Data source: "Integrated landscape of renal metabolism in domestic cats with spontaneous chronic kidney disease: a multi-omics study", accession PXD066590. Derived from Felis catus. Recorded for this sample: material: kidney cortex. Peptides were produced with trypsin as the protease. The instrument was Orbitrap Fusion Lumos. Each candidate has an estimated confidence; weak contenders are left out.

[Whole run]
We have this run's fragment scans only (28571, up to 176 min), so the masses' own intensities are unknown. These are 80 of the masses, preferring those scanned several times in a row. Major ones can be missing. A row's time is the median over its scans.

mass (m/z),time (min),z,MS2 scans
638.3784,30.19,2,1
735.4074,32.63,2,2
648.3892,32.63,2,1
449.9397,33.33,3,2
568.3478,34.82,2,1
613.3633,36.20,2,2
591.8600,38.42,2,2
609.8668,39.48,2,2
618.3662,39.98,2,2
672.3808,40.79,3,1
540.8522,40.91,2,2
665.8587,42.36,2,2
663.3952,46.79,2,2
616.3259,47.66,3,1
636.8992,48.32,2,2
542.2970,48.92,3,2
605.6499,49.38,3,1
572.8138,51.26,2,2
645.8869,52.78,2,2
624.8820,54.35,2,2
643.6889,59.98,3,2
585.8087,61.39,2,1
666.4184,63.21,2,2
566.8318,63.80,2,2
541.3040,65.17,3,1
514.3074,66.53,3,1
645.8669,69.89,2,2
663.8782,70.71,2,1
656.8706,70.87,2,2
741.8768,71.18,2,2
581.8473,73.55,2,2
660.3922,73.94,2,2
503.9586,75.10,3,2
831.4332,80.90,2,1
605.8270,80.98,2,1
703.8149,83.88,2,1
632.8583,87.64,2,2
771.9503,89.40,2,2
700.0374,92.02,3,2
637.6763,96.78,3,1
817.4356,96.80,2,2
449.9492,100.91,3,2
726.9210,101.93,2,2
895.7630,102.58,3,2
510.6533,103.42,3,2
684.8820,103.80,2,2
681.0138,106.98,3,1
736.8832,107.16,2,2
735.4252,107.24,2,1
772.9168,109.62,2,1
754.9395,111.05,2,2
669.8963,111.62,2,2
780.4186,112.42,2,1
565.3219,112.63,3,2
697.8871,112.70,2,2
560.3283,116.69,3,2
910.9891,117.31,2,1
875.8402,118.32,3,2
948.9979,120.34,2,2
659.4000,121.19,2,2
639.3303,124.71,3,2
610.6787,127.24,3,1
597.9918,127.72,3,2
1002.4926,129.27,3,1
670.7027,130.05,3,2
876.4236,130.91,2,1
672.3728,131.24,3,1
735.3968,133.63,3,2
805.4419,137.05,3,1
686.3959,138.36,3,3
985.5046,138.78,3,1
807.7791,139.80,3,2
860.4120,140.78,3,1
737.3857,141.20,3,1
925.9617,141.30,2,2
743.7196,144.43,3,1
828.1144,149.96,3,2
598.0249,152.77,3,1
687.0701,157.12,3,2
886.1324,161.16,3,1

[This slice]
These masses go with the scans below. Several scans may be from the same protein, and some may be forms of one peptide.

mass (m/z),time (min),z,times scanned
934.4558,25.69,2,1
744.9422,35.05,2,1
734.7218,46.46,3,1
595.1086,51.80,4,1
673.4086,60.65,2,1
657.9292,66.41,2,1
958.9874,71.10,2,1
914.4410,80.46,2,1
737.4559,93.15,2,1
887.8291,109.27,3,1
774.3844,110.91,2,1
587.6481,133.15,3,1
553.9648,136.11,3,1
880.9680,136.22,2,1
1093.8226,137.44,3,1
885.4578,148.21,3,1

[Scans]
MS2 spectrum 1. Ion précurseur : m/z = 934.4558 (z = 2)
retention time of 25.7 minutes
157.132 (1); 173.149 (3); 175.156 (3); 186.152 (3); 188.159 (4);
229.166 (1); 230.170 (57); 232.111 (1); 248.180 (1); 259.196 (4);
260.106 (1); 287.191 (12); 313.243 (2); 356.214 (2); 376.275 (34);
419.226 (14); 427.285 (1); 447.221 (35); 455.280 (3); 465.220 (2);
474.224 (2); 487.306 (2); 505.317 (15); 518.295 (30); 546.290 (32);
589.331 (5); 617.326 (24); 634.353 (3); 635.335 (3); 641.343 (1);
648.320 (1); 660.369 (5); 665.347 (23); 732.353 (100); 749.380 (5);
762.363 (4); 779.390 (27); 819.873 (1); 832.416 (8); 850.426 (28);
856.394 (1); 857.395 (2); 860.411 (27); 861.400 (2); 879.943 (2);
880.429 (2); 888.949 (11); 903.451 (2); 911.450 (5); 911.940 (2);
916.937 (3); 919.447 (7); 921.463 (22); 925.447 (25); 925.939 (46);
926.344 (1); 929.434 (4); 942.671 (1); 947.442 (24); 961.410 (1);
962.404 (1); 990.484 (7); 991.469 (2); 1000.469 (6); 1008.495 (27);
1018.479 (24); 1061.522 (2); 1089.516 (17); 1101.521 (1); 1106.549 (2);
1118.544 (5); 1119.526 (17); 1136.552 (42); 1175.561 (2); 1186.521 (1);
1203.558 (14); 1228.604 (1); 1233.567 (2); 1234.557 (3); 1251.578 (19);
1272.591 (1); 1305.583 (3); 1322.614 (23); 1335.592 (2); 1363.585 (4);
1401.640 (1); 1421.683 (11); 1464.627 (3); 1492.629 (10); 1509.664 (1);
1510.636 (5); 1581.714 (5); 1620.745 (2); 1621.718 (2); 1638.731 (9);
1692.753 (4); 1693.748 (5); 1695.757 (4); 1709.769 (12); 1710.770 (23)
Peptide: [TMT6plex]-GC[Carbamidomethyl]VADQSAANC[Carbamidomethyl]EK[TMT6plex], 99%
Protein: Albumin (ALB, P49064)
Peak labels:
376.275,y1+
505.317,y2+
665.347,y3+
779.390,y4+
850.426,y5+
921.463,y6+
1008.495,y7+
1136.552,y8+
1251.578,y9+
1322.614,y10+
1421.683,y11+
1581.714,y12+
287.191,b1+
447.221,b2+
546.290,b3+
617.326,b4+
732.353,b5+
860.411,b6+
947.442,b7+
1018.479,b8+
1089.516,b9+
1203.558,b10+
1363.585,b11+
1492.629,b12+
487.306,y2-H2O+
648.320,y3-NH3+
762.363,y4-NH3+
832.416,y5-H2O+
903.451,y6-H2O+
990.484,y7-H2O+
991.469,y7-NH3+
1118.544,y8-H2O+
1119.526,y8-NH3+
1233.567,y9-H2O+
1234.557,y9-NH3+
1305.583,y10-NH3+
929.434,b7-H2O+
1000.469,b8-H2O+
259.196,a1+
419.226,a2+
518.295,a3+
589.331,a4+
919.447,a7+
1061.522,a9+
1175.561,a10+
1335.592,a11+
1464.627,a12+
925.447,precursor-H2O++
925.939,precursor-NH3++
232.111,int(C[Carbamidomethyl]V-CO)
260.106,int(C[Carbamidomethyl]V)
230.170,whole tag

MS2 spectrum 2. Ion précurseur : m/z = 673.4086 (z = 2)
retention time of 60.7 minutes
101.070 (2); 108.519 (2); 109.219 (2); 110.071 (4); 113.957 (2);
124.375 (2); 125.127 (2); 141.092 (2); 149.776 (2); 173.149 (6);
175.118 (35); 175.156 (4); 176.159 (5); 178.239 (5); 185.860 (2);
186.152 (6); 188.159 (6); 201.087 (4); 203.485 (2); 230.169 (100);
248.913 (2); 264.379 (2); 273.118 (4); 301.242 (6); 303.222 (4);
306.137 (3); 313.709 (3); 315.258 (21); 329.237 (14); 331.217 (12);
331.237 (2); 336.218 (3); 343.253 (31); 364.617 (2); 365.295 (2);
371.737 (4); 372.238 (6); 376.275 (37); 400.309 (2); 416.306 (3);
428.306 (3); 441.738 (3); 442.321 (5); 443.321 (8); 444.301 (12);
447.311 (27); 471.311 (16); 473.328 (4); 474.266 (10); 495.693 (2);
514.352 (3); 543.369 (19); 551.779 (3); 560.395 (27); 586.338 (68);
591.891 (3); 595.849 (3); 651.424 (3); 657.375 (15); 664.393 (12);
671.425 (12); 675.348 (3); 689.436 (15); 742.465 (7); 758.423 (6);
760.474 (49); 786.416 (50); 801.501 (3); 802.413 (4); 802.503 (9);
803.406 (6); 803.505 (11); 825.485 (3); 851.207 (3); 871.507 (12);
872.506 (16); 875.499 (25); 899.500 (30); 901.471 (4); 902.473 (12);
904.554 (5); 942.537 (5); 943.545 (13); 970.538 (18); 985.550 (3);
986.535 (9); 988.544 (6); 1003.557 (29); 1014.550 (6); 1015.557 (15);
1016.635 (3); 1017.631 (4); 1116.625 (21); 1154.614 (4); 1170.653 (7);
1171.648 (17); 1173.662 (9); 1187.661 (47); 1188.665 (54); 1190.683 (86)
Peptide: [TMT6plex]-LQDAEIAK[TMT6plex], 99%
Protein: Protein S100 (S100A6, A0ABI7WQN5)
Peak labels:
376.275,y1+
447.311,y2+
560.395,y3+
689.436,y4+
760.474,y5+
875.499,y6+
1003.557,y7+
343.253,b1+
471.311,b2+
586.338,b3+
657.375,b4+
786.416,b5+
899.500,b6+
970.538,b7+
543.369,y3-NH3+
671.425,y4-H2O+
336.218,y4-H2O++
742.465,y5-H2O+
371.737,y5-H2O++
985.550,y7-H2O+
986.535,y7-NH3+
315.258,a1+
758.423,a5+
201.087,int(AE)
101.070,Imm-Q
230.169,whole tag
Looks chimeric with: [TMT6plex]-TLVQAEALDR, charge 2, m/z 672.89; its peaks: y1+ 175.118, b2+ 444.301, y4+ 474.266, b6+ 871.507, y8+ 901.471, b7+ 942.537, y9+ 1014.550, b9+ 1170.653

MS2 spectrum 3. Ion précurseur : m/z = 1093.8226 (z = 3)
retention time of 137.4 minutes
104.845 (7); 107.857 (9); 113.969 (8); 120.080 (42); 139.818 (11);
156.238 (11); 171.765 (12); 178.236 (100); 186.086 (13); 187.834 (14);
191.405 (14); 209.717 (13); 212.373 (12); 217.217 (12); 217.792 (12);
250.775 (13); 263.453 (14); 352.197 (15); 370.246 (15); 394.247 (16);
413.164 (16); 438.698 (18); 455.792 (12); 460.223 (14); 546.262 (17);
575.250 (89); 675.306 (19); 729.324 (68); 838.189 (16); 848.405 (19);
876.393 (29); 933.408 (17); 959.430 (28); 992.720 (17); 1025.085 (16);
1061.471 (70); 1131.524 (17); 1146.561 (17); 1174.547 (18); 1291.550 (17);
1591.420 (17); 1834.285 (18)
Peptide: [TMT6plex]-DDN[Deamidated]PGFGQLVTPEADAMC[Carbamidomethyl]TAFHENEQR, 90%
Protein: Albumin (ALB, P49064)
Peak labels:
546.262,y4+
675.306,y5+
959.430,y7+
1131.524,y9+
1291.550,y10+
460.223,b2+
575.250,b3+
729.324,b5+
876.393,b6+
933.408,b7+
1061.471,b8+
1174.547,b9+
1146.561,a9+
186.086,int(GQ)
413.164,int(PEAD)
120.080,Imm-F

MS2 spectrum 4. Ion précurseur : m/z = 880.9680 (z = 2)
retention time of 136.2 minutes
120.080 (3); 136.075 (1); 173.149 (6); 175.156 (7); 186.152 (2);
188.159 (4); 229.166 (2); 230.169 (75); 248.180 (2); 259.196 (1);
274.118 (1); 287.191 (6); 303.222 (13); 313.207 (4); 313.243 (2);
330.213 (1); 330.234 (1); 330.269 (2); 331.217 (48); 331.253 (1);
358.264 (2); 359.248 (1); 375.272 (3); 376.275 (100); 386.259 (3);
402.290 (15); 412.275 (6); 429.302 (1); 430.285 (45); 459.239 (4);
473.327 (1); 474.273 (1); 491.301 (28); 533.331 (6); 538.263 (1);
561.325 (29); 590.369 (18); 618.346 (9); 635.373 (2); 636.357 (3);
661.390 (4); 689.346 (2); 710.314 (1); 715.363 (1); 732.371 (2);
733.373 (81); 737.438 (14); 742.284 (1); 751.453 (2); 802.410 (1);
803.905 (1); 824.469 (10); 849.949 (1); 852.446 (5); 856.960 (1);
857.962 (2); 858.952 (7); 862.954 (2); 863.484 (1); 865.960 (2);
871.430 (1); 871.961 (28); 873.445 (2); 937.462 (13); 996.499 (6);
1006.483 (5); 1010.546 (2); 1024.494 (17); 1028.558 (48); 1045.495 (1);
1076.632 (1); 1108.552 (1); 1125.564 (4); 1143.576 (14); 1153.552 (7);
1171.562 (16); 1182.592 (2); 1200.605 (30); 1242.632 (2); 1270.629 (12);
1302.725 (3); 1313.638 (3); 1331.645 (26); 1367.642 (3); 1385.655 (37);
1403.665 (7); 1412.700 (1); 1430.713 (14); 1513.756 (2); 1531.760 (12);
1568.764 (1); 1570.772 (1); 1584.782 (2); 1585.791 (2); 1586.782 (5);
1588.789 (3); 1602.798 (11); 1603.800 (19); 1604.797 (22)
Peptide: [TMT6plex]-TVMGDFGSFVDK[TMT6plex], 99%
Protein: Albumin (ALB, P49064)
Peak labels:
376.275,y1+
491.301,y2+
590.369,y3+
737.438,y4+
824.469,y5+
1028.558,y7+
1143.576,y8+
1200.605,y9+
1331.645,y10+
1430.713,y11+
331.217,b1+
430.285,b2+
561.325,b3+
618.346,b4+
733.373,b5+
937.462,b7+
1024.494,b8+
1171.562,b9+
1270.629,b10+
1385.655,b11+
358.264,y1-H2O+
359.248,y1-NH3+
474.273,y2-NH3+
863.484,y6-H2O+
1010.546,y7-H2O+
1125.564,y8-H2O+
1182.592,y9-H2O+
1313.638,y10-H2O+
1412.700,y11-H2O+
412.275,b2-H2O+
715.363,b5-H2O+
1006.483,b8-H2O+
1153.552,b9-H2O+
1367.642,b11-H2O+
303.222,a1+
402.290,a2+
533.331,a3+
996.499,a8+
1242.632,a10+
871.961,precursor-H2O++
120.080,Imm-F
230.169,whole tag

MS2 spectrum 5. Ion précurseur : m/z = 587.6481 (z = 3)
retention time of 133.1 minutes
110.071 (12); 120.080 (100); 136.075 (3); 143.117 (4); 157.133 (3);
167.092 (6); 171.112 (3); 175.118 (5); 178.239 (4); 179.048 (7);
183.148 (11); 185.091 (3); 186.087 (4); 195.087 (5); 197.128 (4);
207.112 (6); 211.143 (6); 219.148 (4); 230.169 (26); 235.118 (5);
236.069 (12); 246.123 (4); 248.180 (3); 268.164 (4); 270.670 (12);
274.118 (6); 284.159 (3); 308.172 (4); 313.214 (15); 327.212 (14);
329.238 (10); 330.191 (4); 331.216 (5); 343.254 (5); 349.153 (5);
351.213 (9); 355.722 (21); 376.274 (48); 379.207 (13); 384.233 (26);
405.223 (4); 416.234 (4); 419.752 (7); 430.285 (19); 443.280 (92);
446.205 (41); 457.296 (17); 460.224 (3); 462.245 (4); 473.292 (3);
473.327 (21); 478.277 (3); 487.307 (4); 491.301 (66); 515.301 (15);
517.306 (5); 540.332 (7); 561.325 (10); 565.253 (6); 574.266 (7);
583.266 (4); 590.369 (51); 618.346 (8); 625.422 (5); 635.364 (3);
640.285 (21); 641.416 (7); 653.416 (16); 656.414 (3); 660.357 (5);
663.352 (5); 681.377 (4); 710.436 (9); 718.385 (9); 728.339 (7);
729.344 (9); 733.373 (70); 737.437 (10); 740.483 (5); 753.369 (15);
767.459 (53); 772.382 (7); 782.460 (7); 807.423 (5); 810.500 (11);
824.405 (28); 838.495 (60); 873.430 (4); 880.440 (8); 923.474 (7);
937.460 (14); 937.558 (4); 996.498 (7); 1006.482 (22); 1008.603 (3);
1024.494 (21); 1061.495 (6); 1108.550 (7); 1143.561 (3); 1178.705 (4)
The same neutral mass as scan 4, in a different charge state, but 3 min earlier. The peaks in common include that scan's b4+, b5+, b7+, b8+, y1+, y2+, y3+ and y4+.
Peptide: [TMT6plex]-TVMGDFGSFVDK[TMT6plex], 99%
Protein: Albumin (ALB, P49064)
Peak labels:
376.274,y1+
491.301,y2+
590.369,y3+
737.437,y4+
331.216,b1+
430.285,b2+
561.325,b3+
618.346,b4+
733.373,b5+
880.440,b6+
937.460,b7+
1024.494,b8+
473.292,y2-H2O+
1006.482,b8-H2O+
996.498,a8+
120.080,Imm-F
230.169,whole tag

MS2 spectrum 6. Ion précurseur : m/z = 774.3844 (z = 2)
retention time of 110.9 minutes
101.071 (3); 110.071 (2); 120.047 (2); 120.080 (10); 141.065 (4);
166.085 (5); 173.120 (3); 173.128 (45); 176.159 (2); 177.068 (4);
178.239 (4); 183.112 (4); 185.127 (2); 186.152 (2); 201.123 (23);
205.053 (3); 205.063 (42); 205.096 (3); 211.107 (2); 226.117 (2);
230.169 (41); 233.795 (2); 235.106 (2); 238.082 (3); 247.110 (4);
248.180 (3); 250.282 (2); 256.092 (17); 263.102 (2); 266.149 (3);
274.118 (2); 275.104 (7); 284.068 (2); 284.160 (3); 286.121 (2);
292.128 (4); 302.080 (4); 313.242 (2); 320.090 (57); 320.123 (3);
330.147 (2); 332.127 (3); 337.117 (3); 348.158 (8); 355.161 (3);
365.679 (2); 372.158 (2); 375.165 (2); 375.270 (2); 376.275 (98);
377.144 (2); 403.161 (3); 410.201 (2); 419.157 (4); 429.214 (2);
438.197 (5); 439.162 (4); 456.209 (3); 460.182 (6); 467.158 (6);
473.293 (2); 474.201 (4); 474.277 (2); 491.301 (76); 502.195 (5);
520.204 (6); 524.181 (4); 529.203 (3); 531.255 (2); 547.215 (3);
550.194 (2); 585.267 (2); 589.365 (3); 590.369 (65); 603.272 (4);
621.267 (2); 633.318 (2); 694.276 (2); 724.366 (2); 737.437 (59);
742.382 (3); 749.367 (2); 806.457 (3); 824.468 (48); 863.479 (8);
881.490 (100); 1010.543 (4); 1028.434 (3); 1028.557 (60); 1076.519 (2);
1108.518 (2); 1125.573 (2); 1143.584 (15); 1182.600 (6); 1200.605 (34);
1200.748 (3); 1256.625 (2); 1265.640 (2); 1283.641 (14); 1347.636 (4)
Relative to scan 4, this peptide measures about 213.17 Da lighter. Shared peaks include scan 4's y1+, y2+, y3+, y4+, y5+, y7+, y8+ and y9+. Shifted by that mass: scan 4's b3+ to 348.158, b5+ to 520.204.
Peptide: TVM[Oxidation]GDFGSFVDK[TMT6plex], 99%
Protein: Albumin (ALB, P49064)
Peak labels:
376.275,y1+
491.301,y2+
590.369,y3+
737.437,y4+
824.468,y5+
881.490,y6+
1028.557,y7+
1143.584,y8+
1200.605,y9+
1347.636,y10+
201.123,b2+
348.158,b3+
520.204,b5+
473.293,y2-H2O+
474.277,y2-NH3+
806.457,y5-H2O+
863.479,y6-H2O+
1010.543,y7-H2O+
1125.573,y8-H2O+
1182.600,y9-H2O+
1283.641,y10-CH4SO+
183.112,b2-H2O+
284.160,b3-CH4SO+
330.147,b3-H2O+
456.209,b5-CH4SO+
502.195,b5-H2O+
603.272,b6-CH4SO+
173.128,a2+
742.382,precursor-CH4SO++
177.068,int(M[Oxidation]G-CO)
205.063,int(M[Oxidation]G)
205.096,int(FG)
235.106,int(SF)
247.110,int(VM[Oxidation])
263.102,int(DF)
274.118,int(FGS-H2O)
292.128,int(FGS)
320.090,int(M[Oxidation]GD)
320.123,int(GDF)
377.144,int(GDFG)
419.157,int(VM[Oxidation]GD)
467.158,int(M[Oxidation]GDF)
120.080,Imm-F
230.169,whole tag

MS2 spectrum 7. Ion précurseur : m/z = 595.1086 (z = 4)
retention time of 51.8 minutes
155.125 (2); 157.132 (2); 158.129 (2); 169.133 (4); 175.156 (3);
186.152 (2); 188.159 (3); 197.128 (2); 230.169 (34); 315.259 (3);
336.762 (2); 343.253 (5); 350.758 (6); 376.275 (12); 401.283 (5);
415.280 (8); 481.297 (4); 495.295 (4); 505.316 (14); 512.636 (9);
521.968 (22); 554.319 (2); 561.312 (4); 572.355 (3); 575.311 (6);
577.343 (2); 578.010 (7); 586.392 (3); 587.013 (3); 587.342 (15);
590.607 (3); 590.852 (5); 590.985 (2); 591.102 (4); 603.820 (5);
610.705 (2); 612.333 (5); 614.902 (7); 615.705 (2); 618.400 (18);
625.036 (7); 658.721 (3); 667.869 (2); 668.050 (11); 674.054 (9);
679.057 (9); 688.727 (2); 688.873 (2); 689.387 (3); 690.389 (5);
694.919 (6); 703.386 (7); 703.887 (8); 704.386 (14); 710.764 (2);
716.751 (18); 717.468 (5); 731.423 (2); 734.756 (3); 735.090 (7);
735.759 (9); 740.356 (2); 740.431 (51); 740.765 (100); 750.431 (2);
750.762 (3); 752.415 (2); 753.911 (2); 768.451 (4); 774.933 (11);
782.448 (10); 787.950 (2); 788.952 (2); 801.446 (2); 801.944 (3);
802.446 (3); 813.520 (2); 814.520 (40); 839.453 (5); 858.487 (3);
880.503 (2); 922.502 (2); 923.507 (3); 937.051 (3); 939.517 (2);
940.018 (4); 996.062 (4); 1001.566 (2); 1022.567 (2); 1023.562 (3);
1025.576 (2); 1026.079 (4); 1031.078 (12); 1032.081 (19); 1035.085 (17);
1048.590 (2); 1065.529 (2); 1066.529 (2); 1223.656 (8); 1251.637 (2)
Peptide: [TMT6plex]-LK[TMT6plex]EC[Carbamidomethyl]C[Carbamidomethyl]GK[TMT6plex]PVLEK[TMT6plex], 99%
Protein: Albumin (ALB, P49064)
Peak labels:
376.275,y1+
505.316,y2+
618.400,y3+
717.468,y4+
814.520,y5+
586.392,y6++
614.902,y7++
694.919,y8++
774.933,y9++
839.453,y10++
679.057,y11+++
343.253,b1+
350.758,b2++
415.280,b3++
495.295,b4++
575.311,b5++
603.820,b6++
782.448,b7++
521.968,b7+++
554.319,b8+++
880.503,b9++
587.342,b9+++
937.051,b10++
625.036,b10+++
1001.566,b11++
668.050,b11+++
315.259,a1+
590.607,precursor-H2O++++
590.852,precursor-NH3++++
230.169,whole tag
591.102,precursor-NH3++++ isotope

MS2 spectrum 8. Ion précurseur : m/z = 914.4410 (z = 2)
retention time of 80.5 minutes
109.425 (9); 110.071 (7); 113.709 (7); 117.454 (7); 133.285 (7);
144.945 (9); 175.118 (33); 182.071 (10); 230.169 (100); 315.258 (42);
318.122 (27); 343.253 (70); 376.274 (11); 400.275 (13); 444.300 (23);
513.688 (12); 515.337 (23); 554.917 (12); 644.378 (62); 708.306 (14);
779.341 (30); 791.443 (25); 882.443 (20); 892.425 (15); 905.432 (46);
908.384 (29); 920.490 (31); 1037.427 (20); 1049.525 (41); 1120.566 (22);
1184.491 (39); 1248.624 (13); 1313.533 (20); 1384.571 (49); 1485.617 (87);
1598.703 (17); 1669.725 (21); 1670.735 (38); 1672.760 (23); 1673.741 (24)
Peptide: [TMT6plex]-LTAEFEEAQSSAC[Carbamidomethyl]R, 99%
Protein: Ribosome receptor lysine/proline rich domain-containing protein (RRBP1, A0ABI7VW46)
Peak labels:
175.118,y1+
708.306,y6+
779.341,y7+
908.384,y8+
1037.427,y9+
1184.491,y10+
1313.533,y11+
1384.571,y12+
1485.617,y13+
343.253,b1+
444.300,b2+
515.337,b3+
644.378,b4+
791.443,b5+
920.490,b6+
1049.525,b7+
1120.566,b8+
1248.624,b9+
318.122,y2-NH3+
315.258,a1+
905.432,precursor-H2O++
230.169,whole tag

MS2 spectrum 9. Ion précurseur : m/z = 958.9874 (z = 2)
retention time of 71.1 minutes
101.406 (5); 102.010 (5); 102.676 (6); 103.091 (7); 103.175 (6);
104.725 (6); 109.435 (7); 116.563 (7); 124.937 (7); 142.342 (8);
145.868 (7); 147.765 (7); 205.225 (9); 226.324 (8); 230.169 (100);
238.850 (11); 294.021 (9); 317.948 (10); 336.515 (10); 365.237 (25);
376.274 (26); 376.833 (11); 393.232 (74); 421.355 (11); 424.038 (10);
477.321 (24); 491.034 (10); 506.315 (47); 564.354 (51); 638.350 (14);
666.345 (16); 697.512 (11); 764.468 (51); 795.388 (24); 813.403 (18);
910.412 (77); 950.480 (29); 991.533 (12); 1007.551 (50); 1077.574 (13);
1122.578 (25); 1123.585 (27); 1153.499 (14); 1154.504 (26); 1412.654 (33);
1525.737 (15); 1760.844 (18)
Peptide: [TMT6plex]-YIC[Carbamidomethyl]EN[Deamidated]QDSISTK[TMT6plex], 99%
Protein: Albumin (ALB, P49064)
Peak labels:
376.274,y1+
477.321,y2+
564.354,y3+
764.468,y5+
1007.551,y7+
1122.578,y8+
393.232,b1+
506.315,b2+
666.345,b3+
795.388,b4+
910.412,b5+
1153.499,b7+
365.237,a1+
638.350,a3+
230.169,whole tag
1123.585,y8+ isotope

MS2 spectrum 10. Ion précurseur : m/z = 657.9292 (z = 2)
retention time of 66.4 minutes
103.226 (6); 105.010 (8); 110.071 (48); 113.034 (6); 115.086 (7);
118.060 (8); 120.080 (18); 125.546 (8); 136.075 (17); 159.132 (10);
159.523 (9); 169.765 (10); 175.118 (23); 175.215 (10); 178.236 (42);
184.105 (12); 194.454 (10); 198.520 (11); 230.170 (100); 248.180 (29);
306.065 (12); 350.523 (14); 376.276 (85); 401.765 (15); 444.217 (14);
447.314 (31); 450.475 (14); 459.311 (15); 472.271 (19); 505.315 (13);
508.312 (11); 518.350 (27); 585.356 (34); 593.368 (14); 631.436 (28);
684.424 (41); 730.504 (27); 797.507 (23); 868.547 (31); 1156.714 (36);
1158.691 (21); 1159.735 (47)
Peptide: [TMT6plex]-AIGNVIAAK[TMT6plex], 99%
Protein: Tetratricopeptide repeat domain 23 like (TTC23L, A0ABI7Y5A2)
Peak labels:
376.276,y1+
447.314,y2+
518.350,y3+
631.436,y4+
730.504,y5+
585.356,b4+
684.424,b5+
797.507,b6+
868.547,b7+
230.170,whole tag

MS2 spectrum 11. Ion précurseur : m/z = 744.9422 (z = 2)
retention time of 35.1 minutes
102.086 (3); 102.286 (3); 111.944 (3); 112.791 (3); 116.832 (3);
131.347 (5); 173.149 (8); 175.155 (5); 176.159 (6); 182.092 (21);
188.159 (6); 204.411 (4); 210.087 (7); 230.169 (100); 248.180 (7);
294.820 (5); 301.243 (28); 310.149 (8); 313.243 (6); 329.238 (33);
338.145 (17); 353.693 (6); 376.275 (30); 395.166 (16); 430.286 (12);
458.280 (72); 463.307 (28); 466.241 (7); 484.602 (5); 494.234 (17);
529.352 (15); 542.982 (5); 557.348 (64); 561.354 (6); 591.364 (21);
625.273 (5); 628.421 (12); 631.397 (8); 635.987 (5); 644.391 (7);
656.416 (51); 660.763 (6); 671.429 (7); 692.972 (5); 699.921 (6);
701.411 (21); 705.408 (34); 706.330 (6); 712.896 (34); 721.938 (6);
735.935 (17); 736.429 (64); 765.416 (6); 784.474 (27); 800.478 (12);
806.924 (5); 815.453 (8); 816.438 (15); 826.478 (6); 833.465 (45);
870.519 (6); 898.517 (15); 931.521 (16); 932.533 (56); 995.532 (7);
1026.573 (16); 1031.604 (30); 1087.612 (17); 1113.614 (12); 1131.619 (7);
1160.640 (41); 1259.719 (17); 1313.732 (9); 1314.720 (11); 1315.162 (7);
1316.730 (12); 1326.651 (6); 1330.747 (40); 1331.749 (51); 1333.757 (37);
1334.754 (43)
Peptide: [TMT6plex]-VEVVQNQSK[TMT6plex], 99%
Protein: Ribosome receptor lysine/proline rich domain-containing protein (RRBP1, A0ABI7VW46)
Peak labels:
376.275,y1+
463.307,y2+
591.364,y3+
705.408,y4+
833.465,y5+
932.533,y6+
1031.604,y7+
1160.640,y8+
329.238,b1+
458.280,b2+
557.348,b3+
656.416,b4+
784.474,b5+
898.517,b6+
1026.573,b7+
1113.614,b8+
815.453,y5-H2O+
816.438,y5-NH3+
301.243,a1+
430.286,a2+
529.352,a3+
628.421,a4+
870.519,a6+
735.935,precursor-H2O++
736.429,precursor-NH3++
230.169,whole tag

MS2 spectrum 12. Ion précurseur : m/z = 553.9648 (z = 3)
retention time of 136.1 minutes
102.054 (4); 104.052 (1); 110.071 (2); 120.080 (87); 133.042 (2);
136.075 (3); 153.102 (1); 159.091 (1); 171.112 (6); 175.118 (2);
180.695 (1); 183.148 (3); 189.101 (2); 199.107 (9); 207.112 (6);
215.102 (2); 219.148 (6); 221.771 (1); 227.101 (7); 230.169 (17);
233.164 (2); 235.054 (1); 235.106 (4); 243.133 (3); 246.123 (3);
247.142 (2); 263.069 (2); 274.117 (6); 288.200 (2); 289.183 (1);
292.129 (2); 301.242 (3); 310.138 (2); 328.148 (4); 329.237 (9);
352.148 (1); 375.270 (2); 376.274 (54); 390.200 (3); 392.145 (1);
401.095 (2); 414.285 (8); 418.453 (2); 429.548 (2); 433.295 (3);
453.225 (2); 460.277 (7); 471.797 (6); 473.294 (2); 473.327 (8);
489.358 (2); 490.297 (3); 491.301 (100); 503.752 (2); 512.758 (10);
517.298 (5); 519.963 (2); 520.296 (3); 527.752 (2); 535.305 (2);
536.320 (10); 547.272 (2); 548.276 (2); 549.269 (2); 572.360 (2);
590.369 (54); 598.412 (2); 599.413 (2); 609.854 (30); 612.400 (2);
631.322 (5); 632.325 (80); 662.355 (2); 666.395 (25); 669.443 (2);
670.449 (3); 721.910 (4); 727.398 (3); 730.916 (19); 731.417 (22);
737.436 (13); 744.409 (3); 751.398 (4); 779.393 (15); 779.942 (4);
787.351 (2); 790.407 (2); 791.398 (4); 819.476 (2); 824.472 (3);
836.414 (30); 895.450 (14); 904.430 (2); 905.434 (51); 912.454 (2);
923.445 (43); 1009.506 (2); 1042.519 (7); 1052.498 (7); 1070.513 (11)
Against scan 4, the neutral mass is about 101.05 Da lighter. Shared peaks include scan 4's y1+, y2+, y3+, y4+ and y5+. Moved by the same mass: scan 4's b2+ to 329.237 (b1+ here), b3+ to 460.277 (b2+ here), b4+ to 517.298 (b3+ here), b5+ to 632.325 (b4+ here), b7+ to 836.414 (b6+ here).
Peptide: [TMT6plex]-VMGDFGSFVDK[TMT6plex], 99%
Protein: Albumin (ALB, P49064)
Peak labels:
376.274,y1+
491.301,y2+
590.369,y3+
737.436,y4+
824.472,y5+
329.237,b1+
460.277,b2+
517.298,b3+
632.325,b4+
779.393,b5+
836.414,b6+
923.445,b7+
1070.513,b8+
473.294,y2-H2O+
572.360,y3-H2O+
905.434,b7-H2O+
1052.498,b8-H2O+
301.242,a1+
751.398,a5+
895.450,a7+
1042.519,a8+
207.112,int(SF-CO)
215.102,int(VD)
219.148,int(FV-CO)
235.106,int(SF)
247.142,int(FV)
274.117,int(FGS-H2O)
292.129,int(FGS)
104.052,Imm-M
120.080,Imm-F
230.169,whole tag

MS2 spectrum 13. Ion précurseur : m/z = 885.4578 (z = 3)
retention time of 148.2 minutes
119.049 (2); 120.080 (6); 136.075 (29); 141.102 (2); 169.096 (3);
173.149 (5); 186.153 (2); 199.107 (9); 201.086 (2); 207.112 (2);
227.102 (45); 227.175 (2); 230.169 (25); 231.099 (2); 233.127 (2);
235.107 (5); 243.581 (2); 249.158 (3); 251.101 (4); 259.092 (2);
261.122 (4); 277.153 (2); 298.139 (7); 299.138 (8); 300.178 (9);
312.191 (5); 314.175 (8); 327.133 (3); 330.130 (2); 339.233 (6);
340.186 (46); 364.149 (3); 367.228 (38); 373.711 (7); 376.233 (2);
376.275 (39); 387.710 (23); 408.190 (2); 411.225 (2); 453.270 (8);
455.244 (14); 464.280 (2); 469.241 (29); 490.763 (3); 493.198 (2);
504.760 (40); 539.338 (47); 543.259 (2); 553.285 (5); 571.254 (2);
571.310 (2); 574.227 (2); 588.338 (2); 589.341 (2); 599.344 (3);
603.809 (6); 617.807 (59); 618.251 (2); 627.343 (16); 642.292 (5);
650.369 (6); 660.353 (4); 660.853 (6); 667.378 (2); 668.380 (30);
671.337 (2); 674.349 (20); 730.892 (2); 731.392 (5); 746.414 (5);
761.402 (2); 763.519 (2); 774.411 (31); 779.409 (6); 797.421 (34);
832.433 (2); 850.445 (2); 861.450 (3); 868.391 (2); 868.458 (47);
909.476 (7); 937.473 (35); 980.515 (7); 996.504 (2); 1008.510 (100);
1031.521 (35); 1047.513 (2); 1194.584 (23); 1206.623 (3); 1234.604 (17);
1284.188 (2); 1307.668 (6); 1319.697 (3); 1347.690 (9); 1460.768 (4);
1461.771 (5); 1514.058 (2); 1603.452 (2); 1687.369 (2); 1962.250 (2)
Peptide: [TMT6plex]-HPYFYAPELLYYAEEYK[TMT6plex], 99%
Protein: Albumin (ALB, P49064)
Peak labels:
376.275,y1+
539.338,y2+
668.380,y3+
797.421,y4+
868.458,y5+
1031.521,y6+
1194.584,y7+
1307.668,y8+
367.228,b1+
464.280,b2+
627.343,b3+
314.175,b3++
774.411,b4+
387.710,b4++
937.473,b5+
469.241,b5++
1008.510,b6+
504.760,b6++
553.285,b7++
1234.604,b8+
617.807,b8++
1347.690,b9+
674.349,b9++
1460.768,b10+
730.892,b10++
650.369,y3-H2O+
779.409,y4-H2O+
850.445,y5-H2O+
339.233,a1+
599.344,a3+
746.414,a4+
909.476,a5+
980.515,a6+
1319.697,a9+
141.102,int(AP-CO)
169.096,int(AP)
199.107,int(PE-CO)
201.086,int(AE)
207.112,int(YA-CO)
227.102,int(PE)
227.175,int(LL)
231.099,int(EE-CO)
233.127,int(PY-CO)
235.107,int(YA)
249.158,int(LY-CO)
259.092,int(EE)
261.122,int(PY)
277.153,int(LY)
298.139,int(APE)
299.138,int(YY-CO)
327.133,int(YY)
330.130,int(AEE)
340.186,int(PEL)
364.149,int(YAE)
408.190,int(PYF)
411.225,int(APEL)
453.270,int(PELL)
571.254,int(PYFY)
642.292,int(PYFYA)
120.080,Imm-F
136.075,Imm-Y
230.169,whole tag
1461.771,b10+ isotope

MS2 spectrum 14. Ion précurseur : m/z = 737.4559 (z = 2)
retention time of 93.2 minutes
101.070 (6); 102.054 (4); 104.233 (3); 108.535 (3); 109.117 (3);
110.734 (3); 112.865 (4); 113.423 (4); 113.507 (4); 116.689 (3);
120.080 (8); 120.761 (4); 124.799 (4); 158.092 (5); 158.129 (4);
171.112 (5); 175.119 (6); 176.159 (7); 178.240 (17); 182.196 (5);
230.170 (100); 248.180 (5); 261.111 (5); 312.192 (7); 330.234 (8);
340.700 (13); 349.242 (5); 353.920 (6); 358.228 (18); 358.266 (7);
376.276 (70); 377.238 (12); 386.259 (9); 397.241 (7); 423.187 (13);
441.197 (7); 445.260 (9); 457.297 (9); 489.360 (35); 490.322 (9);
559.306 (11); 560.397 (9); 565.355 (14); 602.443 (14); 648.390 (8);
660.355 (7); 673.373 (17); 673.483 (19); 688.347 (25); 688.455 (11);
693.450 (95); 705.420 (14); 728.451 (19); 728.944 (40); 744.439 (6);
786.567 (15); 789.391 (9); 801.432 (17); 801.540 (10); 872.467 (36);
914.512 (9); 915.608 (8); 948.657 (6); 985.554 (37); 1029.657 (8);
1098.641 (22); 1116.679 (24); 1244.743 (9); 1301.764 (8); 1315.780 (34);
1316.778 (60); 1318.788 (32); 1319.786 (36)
Peptide: [TMT6plex]-QSNELALLK[TMT6plex], 99%
Protein: a variant or close relative of Ribosome receptor lysine/proline rich domain-containing protein (RRBP1, A0ABI7VW46)
Peak labels:
376.276,y1+
489.360,y2+
602.443,y3+
673.483,y4+
786.567,y5+
915.608,y6+
1029.657,y7+
1116.679,y8+
358.228,b1+
445.260,b2+
559.306,b3+
688.347,b4+
801.432,b5+
872.467,b6+
985.554,b7+
1098.641,b8+
358.266,y1-H2O+
330.234,a1+
660.355,a4+
728.451,precursor-H2O++
728.944,precursor-NH3++
101.070,Imm-Q
102.054,Imm-E
230.170,whole tag

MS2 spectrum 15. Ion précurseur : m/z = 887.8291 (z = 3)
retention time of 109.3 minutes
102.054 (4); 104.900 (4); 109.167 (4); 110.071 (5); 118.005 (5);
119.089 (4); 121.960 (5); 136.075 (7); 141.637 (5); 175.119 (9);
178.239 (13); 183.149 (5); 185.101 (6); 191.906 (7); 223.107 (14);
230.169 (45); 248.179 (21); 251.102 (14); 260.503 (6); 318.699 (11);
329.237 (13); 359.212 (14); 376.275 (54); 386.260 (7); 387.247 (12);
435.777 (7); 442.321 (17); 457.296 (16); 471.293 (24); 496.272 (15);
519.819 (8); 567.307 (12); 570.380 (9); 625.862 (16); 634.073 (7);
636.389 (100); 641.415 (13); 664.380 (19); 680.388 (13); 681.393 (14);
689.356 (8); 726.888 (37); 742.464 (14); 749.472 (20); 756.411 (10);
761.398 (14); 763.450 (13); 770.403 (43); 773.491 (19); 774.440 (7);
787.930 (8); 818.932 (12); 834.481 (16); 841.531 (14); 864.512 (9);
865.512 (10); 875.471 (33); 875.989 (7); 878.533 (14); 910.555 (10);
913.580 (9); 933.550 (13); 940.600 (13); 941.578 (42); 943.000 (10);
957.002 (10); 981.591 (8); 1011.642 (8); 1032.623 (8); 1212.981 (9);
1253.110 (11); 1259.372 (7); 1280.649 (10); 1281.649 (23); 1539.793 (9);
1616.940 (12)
Peptide: [TMT6plex]-K[TMT6plex]GEPAPPDSDSPLYLPYK[TMT6plex], 99%
Protein: Ribosome receptor lysine/proline rich domain-containing protein (RRBP1, A0ABI7VW46)
Peak labels:
376.275,y1+
636.389,y3+
318.699,y3++
749.472,y4+
773.491,b3+
387.247,b3++
435.777,b4++
941.578,b5+
471.293,b5++
519.819,b6++
625.862,b8++
726.888,b10++
1539.793,b11+
770.403,b11++
818.932,b12++
875.471,b13++
957.002,b14++
761.398,b11-H2O++
913.580,a5+
102.054,Imm-E
136.075,Imm-Y
230.169,whole tag

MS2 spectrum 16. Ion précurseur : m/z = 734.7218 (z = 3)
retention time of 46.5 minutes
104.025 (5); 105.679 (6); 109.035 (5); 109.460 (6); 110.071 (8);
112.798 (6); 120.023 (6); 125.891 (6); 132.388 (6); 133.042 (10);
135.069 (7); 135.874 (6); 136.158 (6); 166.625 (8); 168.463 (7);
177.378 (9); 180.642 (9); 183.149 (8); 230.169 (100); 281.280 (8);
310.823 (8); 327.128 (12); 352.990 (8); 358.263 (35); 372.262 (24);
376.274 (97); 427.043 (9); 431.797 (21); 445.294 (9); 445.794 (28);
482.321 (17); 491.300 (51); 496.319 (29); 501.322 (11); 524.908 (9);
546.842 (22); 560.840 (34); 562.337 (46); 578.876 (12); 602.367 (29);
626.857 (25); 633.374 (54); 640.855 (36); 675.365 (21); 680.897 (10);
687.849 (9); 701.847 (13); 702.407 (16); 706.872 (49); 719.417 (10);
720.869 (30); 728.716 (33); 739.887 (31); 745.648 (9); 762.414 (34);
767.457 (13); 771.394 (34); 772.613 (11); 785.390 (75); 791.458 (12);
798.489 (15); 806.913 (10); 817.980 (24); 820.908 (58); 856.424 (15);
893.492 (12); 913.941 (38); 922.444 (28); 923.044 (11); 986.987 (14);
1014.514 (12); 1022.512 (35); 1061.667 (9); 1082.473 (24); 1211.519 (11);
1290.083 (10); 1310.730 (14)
Peptide: [TMT6plex]-K[TMT6plex]GVFTEC[Carbamidomethyl]C[Carbamidomethyl]EAADK[TMT6plex], 99%
Protein: Albumin (ALB, P49064)
Peak labels:
376.274,y1+
491.300,y2+
562.337,y3+
633.374,y4+
762.414,y5+
922.444,y6+
1082.473,y7+
1211.519,y8+
372.262,b3++
445.794,b4++
496.319,b5++
560.840,b6++
640.855,b7++
720.869,b8++
785.390,b9++
820.908,b10++
856.424,b11++
913.941,b12++
358.263,y1-H2O+
728.716,precursor-H2O+++
133.042,Imm-C(cam)
230.169,whole tag

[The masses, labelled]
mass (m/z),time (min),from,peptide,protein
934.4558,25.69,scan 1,[TMT6plex]-GC[Carbamidomethyl]VADQSAANC[Carbamidomethyl]EK[TMT6plex],ALB
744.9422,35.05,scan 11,[TMT6plex]-VEVVQNQSK[TMT6plex],RRBP1
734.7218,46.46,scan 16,[TMT6plex]-K[TMT6plex]GVFTEC[Carbamidomethyl]C[Carbamidomethyl]EAADK[TMT6plex],ALB
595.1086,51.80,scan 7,[TMT6plex]-LK[TMT6plex]EC[Carbamidomethyl]C[Carbamidomethyl]GK[TMT6plex]PVLEK[TMT6plex],ALB
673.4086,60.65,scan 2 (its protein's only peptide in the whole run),[TMT6plex]-LQDAEIAK[TMT6plex],S100A6 (rests on one peptide)
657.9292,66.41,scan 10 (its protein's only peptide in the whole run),[TMT6plex]-AIGNVIAAK[TMT6plex],TTC23L (rests on one peptide)
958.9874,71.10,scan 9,[TMT6plex]-YIC[Carbamidomethyl]EN[Deamidated]QDSISTK[TMT6plex],ALB
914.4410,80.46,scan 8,[TMT6plex]-LTAEFEEAQSSAC[Carbamidomethyl]R,RRBP1
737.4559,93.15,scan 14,[TMT6plex]-QSNELALLK[TMT6plex],a variant or close relative of RRBP1
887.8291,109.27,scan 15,[TMT6plex]-K[TMT6plex]GEPAPPDSDSPLYLPYK[TMT6plex],RRBP1
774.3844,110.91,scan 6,TVM[Oxidation]GDFGSFVDK[TMT6plex],ALB
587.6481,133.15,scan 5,[TMT6plex]-TVMGDFGSFVDK[TMT6plex],ALB
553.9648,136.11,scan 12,[TMT6plex]-VMGDFGSFVDK[TMT6plex],ALB
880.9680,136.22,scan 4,[TMT6plex]-TVMGDFGSFVDK[TMT6plex],ALB
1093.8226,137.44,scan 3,[TMT6plex]-DDN[Deamidated]PGFGQLVTPEADAMC[Carbamidomethyl]TAFHENEQR,ALB
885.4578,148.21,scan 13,[TMT6plex]-HPYFYAPELLYYAEEYK[TMT6plex],ALB

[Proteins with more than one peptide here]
- Scans 1, 3, 4, 5, 6, 7, 9, 12, 13 and 16: 8 peptides of Albumin (ALB, P49064). These scans cover residues 76-88, 131-157, 170-198, 287-310 and 570-581 of its 608 residues.
- Scans 8, 11, 14 and 15: 4 peptides of Ribosome receptor lysine/proline rich domain-containing protein (RRBP1, A0ABI7VW46) or of its close relatives.